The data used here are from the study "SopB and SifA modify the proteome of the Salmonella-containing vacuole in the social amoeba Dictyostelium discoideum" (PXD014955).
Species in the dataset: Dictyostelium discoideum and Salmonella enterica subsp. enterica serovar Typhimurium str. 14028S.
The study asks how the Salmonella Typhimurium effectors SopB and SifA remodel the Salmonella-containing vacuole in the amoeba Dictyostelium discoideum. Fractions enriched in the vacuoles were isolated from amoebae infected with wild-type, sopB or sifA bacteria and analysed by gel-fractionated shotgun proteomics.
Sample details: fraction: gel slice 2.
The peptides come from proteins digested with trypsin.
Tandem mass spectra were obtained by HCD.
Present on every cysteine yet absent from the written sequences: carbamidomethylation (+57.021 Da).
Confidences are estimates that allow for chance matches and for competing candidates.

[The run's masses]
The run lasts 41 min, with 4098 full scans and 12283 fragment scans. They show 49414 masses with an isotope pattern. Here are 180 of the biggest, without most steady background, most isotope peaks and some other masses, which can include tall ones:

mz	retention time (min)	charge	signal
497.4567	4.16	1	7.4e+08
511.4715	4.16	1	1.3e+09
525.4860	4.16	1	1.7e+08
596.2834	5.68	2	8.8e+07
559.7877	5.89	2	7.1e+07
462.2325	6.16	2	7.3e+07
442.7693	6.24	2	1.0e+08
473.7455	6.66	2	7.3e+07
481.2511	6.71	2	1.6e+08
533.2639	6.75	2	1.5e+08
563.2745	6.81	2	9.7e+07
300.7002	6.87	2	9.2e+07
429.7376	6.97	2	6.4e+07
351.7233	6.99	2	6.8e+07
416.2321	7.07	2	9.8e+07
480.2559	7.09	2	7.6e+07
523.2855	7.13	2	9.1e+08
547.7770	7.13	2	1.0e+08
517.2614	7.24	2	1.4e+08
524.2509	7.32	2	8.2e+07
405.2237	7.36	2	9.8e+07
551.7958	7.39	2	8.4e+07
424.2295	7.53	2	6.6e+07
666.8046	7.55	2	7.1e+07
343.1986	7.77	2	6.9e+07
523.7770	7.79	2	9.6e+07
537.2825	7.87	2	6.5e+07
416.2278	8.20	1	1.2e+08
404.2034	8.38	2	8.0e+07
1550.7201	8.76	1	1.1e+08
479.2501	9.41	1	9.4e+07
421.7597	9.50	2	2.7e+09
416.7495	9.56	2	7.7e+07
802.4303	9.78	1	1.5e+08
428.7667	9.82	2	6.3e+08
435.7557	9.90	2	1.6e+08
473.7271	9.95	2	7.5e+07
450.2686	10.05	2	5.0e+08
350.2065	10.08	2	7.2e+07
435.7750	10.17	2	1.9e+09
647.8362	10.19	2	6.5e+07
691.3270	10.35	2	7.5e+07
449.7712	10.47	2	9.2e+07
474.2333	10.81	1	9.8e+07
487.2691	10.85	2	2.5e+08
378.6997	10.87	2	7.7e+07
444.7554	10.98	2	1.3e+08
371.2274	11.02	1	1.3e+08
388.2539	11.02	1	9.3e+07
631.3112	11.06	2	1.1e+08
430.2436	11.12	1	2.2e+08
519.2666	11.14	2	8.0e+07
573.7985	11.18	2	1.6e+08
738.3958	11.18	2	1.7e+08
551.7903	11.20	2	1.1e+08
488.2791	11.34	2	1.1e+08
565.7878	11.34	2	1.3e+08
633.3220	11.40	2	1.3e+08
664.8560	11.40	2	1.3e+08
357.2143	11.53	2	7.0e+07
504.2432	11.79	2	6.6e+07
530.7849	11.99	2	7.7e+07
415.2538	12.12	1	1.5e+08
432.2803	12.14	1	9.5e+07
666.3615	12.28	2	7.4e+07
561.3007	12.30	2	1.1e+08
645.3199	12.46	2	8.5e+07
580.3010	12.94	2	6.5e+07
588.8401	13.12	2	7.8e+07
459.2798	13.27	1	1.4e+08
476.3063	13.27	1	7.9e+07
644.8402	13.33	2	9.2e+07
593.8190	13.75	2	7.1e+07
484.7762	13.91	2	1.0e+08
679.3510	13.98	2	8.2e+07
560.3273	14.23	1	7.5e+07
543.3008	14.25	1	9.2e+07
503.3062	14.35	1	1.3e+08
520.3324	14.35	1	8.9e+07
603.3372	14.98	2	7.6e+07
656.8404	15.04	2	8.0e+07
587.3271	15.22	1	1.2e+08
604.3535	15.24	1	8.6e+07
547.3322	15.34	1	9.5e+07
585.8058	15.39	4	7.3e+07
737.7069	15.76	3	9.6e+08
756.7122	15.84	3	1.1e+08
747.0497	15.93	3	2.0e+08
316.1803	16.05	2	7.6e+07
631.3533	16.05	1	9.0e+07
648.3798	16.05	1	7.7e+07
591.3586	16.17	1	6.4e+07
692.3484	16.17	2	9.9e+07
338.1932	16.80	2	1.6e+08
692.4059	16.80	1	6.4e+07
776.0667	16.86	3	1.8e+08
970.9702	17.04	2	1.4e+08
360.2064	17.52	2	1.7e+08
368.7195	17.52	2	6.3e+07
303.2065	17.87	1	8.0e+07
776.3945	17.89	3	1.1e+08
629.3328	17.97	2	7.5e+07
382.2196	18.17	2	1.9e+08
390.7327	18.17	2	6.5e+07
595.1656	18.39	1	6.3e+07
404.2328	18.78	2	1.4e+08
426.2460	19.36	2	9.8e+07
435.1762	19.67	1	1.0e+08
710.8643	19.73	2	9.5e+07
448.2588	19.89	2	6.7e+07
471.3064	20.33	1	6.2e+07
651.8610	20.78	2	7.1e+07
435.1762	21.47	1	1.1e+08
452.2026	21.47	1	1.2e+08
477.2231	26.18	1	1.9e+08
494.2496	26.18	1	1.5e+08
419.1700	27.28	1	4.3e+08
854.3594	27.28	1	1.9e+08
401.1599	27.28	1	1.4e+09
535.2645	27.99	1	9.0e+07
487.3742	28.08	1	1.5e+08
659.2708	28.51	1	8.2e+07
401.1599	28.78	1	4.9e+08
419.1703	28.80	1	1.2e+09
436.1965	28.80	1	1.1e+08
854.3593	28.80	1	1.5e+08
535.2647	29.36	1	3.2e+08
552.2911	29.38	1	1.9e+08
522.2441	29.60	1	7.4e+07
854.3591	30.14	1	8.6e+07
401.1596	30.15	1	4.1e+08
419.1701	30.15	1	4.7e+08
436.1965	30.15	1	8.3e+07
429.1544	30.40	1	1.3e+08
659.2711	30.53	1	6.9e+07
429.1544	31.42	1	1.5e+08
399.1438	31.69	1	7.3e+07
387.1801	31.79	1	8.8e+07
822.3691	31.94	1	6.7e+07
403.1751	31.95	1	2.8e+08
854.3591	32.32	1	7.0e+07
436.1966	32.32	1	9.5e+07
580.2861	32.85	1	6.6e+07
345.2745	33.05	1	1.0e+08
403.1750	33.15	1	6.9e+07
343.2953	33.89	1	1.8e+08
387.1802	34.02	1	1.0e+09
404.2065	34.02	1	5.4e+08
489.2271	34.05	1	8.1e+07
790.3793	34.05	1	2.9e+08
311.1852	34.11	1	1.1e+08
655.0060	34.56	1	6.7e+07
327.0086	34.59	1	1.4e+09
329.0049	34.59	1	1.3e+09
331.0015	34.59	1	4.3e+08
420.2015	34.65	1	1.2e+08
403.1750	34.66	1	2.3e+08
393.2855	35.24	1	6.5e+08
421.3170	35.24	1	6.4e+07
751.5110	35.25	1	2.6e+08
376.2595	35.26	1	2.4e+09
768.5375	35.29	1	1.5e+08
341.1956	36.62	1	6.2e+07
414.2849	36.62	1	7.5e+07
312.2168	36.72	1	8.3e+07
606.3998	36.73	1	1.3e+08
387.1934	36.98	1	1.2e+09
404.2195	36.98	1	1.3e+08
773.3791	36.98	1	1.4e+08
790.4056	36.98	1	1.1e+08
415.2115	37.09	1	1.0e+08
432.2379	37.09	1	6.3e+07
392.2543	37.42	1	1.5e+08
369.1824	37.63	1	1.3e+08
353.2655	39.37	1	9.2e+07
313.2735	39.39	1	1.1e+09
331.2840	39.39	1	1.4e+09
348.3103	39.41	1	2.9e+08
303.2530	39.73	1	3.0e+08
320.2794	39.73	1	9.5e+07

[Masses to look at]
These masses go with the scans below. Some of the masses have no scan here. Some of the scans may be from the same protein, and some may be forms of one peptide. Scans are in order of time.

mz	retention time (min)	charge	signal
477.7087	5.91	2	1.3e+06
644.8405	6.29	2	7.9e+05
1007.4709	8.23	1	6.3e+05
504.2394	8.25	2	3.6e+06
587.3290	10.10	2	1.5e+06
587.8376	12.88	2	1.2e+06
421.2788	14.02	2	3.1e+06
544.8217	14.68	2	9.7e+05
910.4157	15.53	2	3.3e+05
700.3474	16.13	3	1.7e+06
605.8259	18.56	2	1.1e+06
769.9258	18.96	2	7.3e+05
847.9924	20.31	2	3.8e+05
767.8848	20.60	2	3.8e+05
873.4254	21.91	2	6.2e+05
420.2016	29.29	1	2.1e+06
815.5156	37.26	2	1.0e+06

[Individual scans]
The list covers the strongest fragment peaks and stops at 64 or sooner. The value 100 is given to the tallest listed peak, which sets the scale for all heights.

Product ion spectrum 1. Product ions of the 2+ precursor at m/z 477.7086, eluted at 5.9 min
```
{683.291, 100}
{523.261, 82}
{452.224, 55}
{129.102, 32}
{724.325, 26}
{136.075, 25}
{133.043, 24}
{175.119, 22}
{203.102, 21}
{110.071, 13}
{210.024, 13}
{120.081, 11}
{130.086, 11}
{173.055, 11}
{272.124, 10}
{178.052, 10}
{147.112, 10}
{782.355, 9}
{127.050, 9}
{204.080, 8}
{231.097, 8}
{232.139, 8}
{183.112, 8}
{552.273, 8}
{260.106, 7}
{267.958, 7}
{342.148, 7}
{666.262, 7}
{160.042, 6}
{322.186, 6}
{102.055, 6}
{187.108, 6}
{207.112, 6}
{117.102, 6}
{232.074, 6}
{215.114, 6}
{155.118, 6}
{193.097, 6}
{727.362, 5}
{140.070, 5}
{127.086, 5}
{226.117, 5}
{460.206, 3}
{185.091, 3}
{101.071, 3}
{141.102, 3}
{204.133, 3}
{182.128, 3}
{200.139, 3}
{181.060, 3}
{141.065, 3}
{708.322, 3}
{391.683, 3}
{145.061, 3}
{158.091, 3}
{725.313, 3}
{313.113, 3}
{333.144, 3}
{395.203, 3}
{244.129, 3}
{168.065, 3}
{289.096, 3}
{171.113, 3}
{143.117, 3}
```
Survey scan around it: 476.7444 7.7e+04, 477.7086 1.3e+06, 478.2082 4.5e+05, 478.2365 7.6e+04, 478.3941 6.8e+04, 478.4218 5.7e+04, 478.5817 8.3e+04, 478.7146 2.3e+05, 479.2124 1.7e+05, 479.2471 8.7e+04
Peaks accounted for: {"175.119": "y1", "232.139": "y2", "395.203": "y3", "452.224": "y4", "523.261": "y5", "683.291": "y6", "342.148": "y6++", "782.355": "y7", "391.683": "y7++", "173.055": "b2", "272.124": "b3", "158.091": "y1-NH3", "215.114": "y2-NH3", "666.262": "y6-NH3", "145.061": "a2", "244.129": "a3", "204.080": "internal CA-CO", "232.074": "internal CA", "260.106": "internal VC", "289.096": "internal CAG", "133.043": "immonium C(cam)", "136.075": "immonium Y"}
Ranking: {"GDVCAGYGR": 0.99}
From: Large ribosomal subunit protein uL15 (rpl27a, P48160)

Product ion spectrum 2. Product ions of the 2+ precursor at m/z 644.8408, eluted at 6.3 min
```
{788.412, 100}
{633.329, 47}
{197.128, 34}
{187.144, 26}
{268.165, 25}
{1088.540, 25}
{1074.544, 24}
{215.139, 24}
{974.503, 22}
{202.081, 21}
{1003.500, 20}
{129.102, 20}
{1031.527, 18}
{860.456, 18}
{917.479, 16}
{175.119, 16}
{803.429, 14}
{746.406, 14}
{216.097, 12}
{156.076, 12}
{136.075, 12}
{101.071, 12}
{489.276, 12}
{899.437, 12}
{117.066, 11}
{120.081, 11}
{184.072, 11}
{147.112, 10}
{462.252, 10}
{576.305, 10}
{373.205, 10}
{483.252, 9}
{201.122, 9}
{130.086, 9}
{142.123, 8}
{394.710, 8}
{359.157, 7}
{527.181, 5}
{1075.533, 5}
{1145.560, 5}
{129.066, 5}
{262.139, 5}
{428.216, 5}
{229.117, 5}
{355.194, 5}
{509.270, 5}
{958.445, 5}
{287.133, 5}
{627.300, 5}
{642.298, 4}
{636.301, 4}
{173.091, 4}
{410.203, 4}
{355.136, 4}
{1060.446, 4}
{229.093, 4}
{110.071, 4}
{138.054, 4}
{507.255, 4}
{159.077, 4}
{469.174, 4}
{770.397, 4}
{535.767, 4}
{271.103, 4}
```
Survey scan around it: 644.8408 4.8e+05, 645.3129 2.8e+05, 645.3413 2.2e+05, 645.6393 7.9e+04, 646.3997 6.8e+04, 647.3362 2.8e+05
Peaks accounted for: {"147.112": "y1", "262.139": "y2", "462.252": "y4", "788.412": "y7", "394.710": "y7++", "1003.500": "y9", "1074.544": "y10", "215.139": "b2", "373.205": "b4", "129.102": "y1-H2O", "130.086": "y1-NH3", "770.397": "y7-H2O", "899.437": "y8-NH3", "197.128": "b2-H2O", "268.165": "b3-H2O", "355.194": "b4-H2O", "483.252": "b5-H2O", "187.144": "a2", "159.077": "internal AS", "173.091": "internal TA", "201.122": "internal TV", "216.097": "internal SQ", "287.133": "internal ASQ", "101.071": "immonium Q"}
Ranking: {"LTASQPTQTVDK": 0.99}
From: Ras-related protein Rab-1A (rab1A, P34139)

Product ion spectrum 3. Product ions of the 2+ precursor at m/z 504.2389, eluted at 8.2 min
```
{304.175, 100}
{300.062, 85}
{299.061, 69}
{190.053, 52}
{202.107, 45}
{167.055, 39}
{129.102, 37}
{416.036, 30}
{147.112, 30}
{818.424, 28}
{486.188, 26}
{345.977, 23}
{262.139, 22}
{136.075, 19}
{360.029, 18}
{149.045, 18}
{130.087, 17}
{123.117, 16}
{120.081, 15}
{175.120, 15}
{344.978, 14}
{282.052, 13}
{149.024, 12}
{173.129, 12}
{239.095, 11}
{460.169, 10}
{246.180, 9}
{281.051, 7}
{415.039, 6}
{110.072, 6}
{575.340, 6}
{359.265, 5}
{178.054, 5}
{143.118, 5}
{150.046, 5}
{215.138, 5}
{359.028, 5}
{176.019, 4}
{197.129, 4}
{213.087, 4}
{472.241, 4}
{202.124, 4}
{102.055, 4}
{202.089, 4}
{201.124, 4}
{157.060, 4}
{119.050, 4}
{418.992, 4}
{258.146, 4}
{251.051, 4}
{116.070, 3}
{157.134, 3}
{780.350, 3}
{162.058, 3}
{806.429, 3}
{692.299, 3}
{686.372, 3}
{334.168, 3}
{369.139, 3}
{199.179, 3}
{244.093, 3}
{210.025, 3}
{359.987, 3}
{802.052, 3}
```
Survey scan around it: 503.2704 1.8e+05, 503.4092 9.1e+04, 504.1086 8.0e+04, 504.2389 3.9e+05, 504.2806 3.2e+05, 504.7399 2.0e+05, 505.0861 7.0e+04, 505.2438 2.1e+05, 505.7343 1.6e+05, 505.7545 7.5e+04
Peaks accounted for: {"147.112": "y1", "246.180": "y2", "359.265": "y3", "575.340": "y5", "818.424": "y7", "190.053": "b1", "129.102": "y1-H2O", "130.087": "y1-NH3", "686.372": "y6-NH3", "369.139": "b3-CH4SO", "162.058": "a1", "472.241": "parent-CH4SO++", "102.055": "immonium E"}
Ranking: {"[Acetyl]-M[Oxidation]DQSEIVK": 0.99}
From: Protein-S-isoprenylcysteine O-methyltransferase (icmt-1, Q558K8)

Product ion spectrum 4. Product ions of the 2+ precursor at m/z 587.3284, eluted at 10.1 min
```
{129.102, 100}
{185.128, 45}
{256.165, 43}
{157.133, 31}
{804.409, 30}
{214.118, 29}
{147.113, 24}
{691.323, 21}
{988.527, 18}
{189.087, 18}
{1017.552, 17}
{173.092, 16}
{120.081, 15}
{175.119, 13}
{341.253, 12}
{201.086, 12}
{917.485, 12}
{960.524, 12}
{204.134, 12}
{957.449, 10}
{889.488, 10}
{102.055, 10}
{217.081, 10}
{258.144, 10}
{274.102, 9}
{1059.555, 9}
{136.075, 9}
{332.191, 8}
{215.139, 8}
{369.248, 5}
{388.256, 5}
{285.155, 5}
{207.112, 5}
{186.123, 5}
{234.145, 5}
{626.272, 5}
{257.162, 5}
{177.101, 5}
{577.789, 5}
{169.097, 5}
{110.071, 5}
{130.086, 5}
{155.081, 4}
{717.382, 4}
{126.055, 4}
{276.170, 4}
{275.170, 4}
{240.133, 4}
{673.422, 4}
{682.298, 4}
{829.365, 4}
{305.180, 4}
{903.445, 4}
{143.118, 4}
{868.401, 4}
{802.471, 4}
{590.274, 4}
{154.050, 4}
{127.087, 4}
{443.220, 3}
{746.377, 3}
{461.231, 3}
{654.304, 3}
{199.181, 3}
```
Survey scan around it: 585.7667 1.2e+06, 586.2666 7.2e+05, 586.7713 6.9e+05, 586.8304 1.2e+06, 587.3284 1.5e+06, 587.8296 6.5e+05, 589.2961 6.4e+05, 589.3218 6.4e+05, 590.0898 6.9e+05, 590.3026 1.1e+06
Peaks accounted for: no ion series assigned
Ranking: unknown

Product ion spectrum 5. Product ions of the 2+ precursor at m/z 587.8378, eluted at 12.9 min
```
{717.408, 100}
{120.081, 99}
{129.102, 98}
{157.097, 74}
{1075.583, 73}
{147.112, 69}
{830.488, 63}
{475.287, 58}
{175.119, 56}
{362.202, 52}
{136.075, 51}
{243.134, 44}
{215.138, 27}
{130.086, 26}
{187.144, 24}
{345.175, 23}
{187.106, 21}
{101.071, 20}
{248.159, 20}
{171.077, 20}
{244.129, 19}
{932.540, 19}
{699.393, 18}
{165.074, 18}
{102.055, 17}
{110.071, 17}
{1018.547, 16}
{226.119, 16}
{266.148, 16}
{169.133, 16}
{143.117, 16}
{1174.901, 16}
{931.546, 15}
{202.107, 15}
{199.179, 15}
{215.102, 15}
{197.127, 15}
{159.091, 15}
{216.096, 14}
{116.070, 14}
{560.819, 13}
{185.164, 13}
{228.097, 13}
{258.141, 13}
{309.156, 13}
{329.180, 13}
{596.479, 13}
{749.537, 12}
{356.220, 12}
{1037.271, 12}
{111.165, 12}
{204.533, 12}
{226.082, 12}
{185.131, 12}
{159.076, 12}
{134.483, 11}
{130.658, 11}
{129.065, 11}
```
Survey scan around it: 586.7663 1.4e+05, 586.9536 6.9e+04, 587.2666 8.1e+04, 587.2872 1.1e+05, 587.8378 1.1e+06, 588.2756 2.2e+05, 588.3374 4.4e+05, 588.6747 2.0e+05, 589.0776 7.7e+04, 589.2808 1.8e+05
Peaks accounted for: {"147.112": "y1", "248.159": "y2", "362.202": "y3", "475.287": "y4", "717.408": "y6", "830.488": "y7", "931.546": "y8", "1075.583": "y10", "157.097": "b2", "244.129": "b3", "345.175": "b4", "130.086": "y1-NH3", "699.393": "y6-H2O", "226.119": "b3-H2O", "129.102": "a2", "187.144": "internal TL-CO", "197.127": "internal TL-H2O", "215.138": "internal TL", "216.096": "internal NT", "243.134": "internal LE", "329.180": "internal LNT", "102.055": "immonium E"}
Ranking: {"VGSTLELLNTK": 0.99}
From: Uncharacterized protein (DDB_G0279985, Q54W02)

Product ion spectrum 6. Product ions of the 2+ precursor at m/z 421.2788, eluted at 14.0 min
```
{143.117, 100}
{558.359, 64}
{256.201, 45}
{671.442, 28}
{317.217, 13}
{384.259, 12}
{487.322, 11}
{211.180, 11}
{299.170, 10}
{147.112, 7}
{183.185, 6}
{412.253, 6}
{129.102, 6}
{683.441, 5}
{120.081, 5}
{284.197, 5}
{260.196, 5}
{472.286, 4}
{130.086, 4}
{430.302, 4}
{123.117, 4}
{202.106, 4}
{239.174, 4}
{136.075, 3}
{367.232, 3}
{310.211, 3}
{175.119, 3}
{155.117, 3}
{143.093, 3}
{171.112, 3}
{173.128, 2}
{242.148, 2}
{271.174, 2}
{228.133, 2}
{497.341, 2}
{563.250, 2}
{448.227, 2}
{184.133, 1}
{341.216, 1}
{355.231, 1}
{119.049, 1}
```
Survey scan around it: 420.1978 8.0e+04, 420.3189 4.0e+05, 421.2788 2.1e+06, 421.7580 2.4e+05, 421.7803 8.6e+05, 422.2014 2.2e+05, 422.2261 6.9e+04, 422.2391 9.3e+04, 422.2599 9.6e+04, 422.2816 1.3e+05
Peaks accounted for: no ion series assigned
Ranking: not identified

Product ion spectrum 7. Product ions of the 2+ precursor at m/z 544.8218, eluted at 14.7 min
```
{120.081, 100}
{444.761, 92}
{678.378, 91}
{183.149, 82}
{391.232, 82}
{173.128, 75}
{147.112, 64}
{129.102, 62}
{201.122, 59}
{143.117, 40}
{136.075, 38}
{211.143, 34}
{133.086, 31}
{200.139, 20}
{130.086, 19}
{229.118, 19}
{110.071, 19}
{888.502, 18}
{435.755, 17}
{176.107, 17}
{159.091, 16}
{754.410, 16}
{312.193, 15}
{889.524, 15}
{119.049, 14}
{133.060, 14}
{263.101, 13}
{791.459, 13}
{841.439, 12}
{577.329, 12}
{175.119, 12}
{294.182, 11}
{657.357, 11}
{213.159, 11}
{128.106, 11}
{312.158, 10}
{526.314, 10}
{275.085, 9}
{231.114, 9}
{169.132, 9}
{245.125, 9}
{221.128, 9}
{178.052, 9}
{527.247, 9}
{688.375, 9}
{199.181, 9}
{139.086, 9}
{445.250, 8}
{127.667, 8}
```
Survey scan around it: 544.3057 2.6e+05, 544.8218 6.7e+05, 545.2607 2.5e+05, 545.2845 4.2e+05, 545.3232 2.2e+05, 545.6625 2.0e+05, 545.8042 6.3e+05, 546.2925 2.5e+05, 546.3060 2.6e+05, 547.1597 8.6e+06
Peaks accounted for: {"147.112": "y1", "294.182": "y2", "391.232": "y3", "577.329": "y5", "678.378": "y6", "791.459": "y7", "888.502": "y8", "444.761": "y8++", "201.122": "b2", "129.102": "y1-H2O", "130.086": "y1-NH3", "435.755": "y8-H2O++", "173.128": "a2", "183.149": "internal PL-CO", "211.143": "internal PL", "245.125": "internal PF", "312.193": "internal PLT", "120.081": "immonium F"}
Ranking: {"ISPLTSVPFK": 0.99}
From: Uncharacterized protein (DDB_G0290371, Q54G71)

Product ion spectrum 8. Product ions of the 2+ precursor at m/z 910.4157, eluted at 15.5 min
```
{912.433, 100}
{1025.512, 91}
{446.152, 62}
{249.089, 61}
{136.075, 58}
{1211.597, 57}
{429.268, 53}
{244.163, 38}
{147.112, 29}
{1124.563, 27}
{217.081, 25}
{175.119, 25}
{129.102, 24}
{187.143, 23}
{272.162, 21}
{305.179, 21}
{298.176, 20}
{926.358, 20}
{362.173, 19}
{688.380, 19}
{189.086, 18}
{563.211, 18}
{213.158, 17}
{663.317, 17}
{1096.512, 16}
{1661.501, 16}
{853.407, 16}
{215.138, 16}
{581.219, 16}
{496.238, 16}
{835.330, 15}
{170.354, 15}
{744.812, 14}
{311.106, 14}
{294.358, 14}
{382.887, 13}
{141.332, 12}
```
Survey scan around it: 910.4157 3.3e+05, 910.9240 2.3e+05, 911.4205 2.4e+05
Peaks accounted for: {"147.112": "y1", "305.179": "y3", "912.433": "y8", "1025.512": "y9", "1124.563": "y10", "1211.597": "y11", "217.081": "b2", "446.152": "b4", "129.102": "y1-H2O", "189.086": "a2", "213.158": "internal VI", "272.162": "internal LSA", "136.075": "immonium Y"}
Ranking: {"SENDYSVISYDELSAK": 0.99}
From: Alpha-actinin A (abpA, P05095)

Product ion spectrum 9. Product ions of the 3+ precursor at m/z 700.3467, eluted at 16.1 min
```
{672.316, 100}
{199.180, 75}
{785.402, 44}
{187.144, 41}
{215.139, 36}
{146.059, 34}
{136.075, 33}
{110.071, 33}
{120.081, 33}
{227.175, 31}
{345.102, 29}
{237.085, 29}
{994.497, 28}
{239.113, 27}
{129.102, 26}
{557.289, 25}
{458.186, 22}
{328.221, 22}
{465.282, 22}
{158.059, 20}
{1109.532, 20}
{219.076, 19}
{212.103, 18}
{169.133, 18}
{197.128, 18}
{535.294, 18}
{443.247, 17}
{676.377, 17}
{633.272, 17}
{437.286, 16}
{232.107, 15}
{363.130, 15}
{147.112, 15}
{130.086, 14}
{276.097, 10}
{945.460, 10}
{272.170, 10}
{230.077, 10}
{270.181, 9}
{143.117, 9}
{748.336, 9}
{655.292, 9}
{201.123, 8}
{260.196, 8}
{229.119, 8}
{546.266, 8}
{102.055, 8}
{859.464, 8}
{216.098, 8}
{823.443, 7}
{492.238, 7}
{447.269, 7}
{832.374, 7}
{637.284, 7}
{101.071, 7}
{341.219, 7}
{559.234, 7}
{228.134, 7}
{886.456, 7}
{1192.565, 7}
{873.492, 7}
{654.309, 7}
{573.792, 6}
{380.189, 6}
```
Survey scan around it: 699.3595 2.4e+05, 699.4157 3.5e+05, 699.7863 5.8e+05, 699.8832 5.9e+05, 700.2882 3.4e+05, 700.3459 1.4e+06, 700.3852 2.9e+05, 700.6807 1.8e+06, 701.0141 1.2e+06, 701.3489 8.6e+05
Peaks accounted for: no ion series assigned
Ranking: unknown

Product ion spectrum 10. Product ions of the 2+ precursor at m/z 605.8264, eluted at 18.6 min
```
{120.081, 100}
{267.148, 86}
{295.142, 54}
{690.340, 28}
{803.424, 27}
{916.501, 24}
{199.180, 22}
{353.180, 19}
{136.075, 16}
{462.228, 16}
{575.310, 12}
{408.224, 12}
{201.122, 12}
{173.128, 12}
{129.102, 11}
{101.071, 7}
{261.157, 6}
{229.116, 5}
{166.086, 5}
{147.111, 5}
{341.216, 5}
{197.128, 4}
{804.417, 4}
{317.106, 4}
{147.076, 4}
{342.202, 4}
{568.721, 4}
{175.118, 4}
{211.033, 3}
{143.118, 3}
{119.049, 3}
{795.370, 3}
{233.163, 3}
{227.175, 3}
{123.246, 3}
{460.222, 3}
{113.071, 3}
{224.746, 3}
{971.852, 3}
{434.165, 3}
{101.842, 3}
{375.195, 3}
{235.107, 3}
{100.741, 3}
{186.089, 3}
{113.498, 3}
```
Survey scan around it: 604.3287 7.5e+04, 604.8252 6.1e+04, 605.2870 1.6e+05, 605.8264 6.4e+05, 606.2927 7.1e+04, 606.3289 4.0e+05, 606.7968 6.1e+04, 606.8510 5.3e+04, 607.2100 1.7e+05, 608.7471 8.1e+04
Peaks accounted for: {"147.111": "y1", "261.157": "y2", "375.195": "y3", "462.228": "y4", "575.310": "y5", "690.340": "y6", "803.424": "y7", "916.501": "y8", "295.142": "b2", "408.224": "b3", "129.102": "y1-H2O", "267.148": "a2", "173.128": "internal LS-CO", "199.180": "internal LI-CO", "201.122": "internal LS", "227.175": "internal LI", "229.116": "internal ID", "342.202": "internal LID", "120.081": "immonium F"}
Ranking: {"FFLIDLSNNK": 0.99}
From: EGF-like domain-containing protein (DDB_G0270704, Q55CK5)

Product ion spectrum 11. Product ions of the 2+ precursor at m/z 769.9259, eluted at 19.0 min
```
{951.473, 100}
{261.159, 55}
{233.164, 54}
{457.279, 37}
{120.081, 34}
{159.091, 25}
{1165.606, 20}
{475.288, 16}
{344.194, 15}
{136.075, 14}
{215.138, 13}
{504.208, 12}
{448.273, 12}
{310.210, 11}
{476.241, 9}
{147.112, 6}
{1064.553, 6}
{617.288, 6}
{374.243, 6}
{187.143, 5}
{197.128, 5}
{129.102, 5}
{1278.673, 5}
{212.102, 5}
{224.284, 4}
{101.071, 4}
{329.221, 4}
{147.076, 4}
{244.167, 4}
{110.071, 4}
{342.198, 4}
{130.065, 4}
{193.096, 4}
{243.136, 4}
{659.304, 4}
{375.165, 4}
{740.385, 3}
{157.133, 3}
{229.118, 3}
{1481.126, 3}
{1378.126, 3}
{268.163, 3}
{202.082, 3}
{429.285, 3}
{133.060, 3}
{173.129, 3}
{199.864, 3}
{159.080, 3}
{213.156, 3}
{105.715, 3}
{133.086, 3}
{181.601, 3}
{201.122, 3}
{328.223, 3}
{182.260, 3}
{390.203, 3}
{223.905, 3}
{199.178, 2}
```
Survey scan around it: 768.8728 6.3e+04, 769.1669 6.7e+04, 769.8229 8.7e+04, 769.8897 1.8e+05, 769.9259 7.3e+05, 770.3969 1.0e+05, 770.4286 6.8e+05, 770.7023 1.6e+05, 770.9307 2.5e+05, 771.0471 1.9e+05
Peaks accounted for: {"147.112": "y1", "448.273": "y4", "740.385": "y6", "951.473": "y8", "476.241": "y8++", "1064.553": "y9", "1165.606": "y10", "1278.673": "y11", "261.159": "b2", "374.243": "b3", "475.288": "b4", "129.102": "y1-H2O", "457.279": "b4-H2O", "233.164": "a2", "173.129": "internal LS-CO", "187.143": "internal IT-CO", "197.128": "internal IT-H2O", "201.122": "internal LS", "212.102": "internal PN", "215.138": "internal IT", "310.210": "internal ITI-H2O", "328.223": "internal ITI", "375.165": "internal PNY", "504.208": "internal PNYE", "617.288": "internal PNYEL", "120.081": "immonium F", "136.075": "immonium Y"}
Ranking: {"LFITIPNYELSTK": 0.99}
From: EGF-like domain-containing protein (DDB_G0270704, Q55CK5)

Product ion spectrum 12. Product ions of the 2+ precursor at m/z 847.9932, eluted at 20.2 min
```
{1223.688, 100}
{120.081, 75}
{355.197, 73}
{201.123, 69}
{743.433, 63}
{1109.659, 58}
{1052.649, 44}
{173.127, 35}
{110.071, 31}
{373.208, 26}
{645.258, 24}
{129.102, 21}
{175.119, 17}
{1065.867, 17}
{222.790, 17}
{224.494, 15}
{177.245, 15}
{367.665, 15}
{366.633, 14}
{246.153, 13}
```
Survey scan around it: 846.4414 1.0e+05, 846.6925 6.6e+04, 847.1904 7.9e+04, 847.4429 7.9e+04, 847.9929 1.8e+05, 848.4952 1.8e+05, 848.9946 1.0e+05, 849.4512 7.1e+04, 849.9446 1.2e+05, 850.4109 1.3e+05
Peaks accounted for: {"175.119": "y1", "743.433": "y6", "1052.649": "y9", "1109.659": "y10", "1223.688": "y11", "201.123": "b2", "373.208": "b4", "355.197": "b4-H2O", "173.127": "a2"}
Ranking: {"TVTAVNGPLVILDNIR": 0.90}
From: V-type proton ATPase subunit B (vatB, Q76NU1)

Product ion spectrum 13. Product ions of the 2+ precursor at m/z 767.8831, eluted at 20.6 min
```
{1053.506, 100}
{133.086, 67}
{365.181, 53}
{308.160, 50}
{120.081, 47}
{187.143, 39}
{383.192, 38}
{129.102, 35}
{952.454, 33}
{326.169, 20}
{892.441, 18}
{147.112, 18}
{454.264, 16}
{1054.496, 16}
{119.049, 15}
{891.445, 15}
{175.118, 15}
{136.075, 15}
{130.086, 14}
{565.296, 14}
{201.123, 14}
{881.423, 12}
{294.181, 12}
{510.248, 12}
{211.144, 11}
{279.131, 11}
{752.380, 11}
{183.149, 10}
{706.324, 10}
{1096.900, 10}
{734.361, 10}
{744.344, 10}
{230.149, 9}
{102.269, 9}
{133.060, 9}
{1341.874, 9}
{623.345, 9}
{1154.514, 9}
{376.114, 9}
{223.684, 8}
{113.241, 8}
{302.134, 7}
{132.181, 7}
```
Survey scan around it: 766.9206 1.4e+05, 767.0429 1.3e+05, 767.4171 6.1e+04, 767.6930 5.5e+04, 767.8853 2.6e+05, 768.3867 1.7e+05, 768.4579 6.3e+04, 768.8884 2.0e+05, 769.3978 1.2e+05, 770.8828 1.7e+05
Peaks accounted for: {"147.112": "y1", "294.181": "y2", "510.248": "y4", "752.380": "y6", "881.423": "y7", "952.454": "y8", "1053.506": "y9", "326.169": "b3", "383.192": "b4", "129.102": "y1-H2O", "130.086": "y1-NH3", "734.361": "y6-H2O", "308.160": "b3-H2O", "365.181": "b4-H2O", "565.296": "b6-H2O", "201.123": "internal VT", "302.134": "internal TAE", "120.081": "immonium F"}
Ranking: {"[Gln->pyro-Glu]-QLTGVTAEELSEFK": 0.99}
From: Alpha-actinin A (abpA, P05095)

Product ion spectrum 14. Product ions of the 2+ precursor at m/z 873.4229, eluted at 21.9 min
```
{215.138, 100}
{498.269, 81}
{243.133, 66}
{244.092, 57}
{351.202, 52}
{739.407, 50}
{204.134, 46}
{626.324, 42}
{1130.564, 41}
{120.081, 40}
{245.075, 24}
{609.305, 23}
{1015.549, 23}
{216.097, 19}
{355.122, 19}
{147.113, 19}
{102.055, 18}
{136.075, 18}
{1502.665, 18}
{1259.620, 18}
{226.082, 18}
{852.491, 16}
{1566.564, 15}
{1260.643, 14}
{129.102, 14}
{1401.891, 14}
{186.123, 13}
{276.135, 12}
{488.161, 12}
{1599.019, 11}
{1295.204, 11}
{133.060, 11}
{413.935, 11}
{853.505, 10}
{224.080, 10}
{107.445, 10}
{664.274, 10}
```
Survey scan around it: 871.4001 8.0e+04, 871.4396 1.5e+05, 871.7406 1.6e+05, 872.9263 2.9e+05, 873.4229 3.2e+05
Peaks accounted for: {"147.113": "y1", "204.134": "y2", "351.202": "y3", "498.269": "y4", "626.324": "y5", "739.407": "y6", "852.491": "y7", "1015.549": "y8", "1130.564": "y9", "1259.620": "y10", "243.133": "b2", "129.102": "y1-H2O", "186.123": "y2-H2O", "609.305": "y5-NH3", "215.138": "a2", "216.097": "internal EN-CO", "226.082": "internal EN-H2O", "244.092": "internal EN", "245.075": "internal ED", "276.135": "internal QF", "488.161": "internal NEED", "102.055": "immonium E", "120.081": "immonium F", "136.075": "immonium Y"}
Ranking: {"IENEEDYLIQFFGK isolated at M+1": 0.95}
From: Protein-S-isoprenylcysteine O-methyltransferase (icmt-1, Q558K8)

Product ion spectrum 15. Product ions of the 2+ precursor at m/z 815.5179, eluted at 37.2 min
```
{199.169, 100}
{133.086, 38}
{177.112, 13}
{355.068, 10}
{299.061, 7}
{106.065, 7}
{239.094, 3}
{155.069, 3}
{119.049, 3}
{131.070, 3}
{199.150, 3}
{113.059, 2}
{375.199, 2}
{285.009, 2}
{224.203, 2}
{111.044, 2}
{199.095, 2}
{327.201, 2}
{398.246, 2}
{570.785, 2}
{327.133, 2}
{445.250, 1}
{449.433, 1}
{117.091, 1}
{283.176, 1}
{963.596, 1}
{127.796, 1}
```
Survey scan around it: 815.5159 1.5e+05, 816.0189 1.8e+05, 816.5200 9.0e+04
Peaks accounted for: no ion series assigned
Ranking: no confident match

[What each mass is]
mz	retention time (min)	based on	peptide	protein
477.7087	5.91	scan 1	GDVCAGYGR	rpl27a
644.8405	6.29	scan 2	LTASQPTQTVDK	rab1A
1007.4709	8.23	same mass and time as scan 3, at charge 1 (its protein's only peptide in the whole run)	[Acetyl]-M[Oxidation]DQSEIVK	icmt-1 (rests on one peptide)
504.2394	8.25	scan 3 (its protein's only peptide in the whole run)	[Acetyl]-M[Oxidation]DQSEIVK	icmt-1 (rests on one peptide)
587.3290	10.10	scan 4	unlabelled	-
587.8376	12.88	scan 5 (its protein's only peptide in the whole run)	VGSTLELLNTK	Uncharacterized protein (Q54W02) (rests on one peptide)
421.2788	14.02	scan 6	unlabelled	-
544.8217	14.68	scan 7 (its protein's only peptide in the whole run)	ISPLTSVPFK	Uncharacterized protein (Q54G71) (rests on one peptide)
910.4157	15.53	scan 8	SENDYSVISYDELSAK	abpA
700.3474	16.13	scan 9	unlabelled	-
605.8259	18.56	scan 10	FFLIDLSNNK	EGF-like domain-containing protein (Q55CK5)
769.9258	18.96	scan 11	LFITIPNYELSTK	EGF-like domain-containing protein (Q55CK5)
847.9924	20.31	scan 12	TVTAVNGPLVILDNIR	vatB
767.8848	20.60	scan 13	[Gln->pyro-Glu]-QLTGVTAEELSEFK	abpA
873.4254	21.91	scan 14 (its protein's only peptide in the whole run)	IENEEDYLIQFFGK isolated at M+1	icmt-1 (rests on one peptide)
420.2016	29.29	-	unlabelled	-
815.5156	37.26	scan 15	unlabelled	-

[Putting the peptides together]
- Scans 3 and 14: 2 peptides of Protein-S-isoprenylcysteine O-methyltransferase (icmt-1, Q558K8). These scans cover residues 1-8 and 207-220 of its 237 residues.
- Scans 8 and 13: 2 peptides of Alpha-actinin A (abpA, P05095). These scans cover residues 574-589 and 722-735 of its 861 residues.
- Scans 10 and 11: 2 peptides of EGF-like domain-containing protein (DDB_G0270704, Q55CK5). These scans cover residues 120-129 and 260-272 of its 930 residues.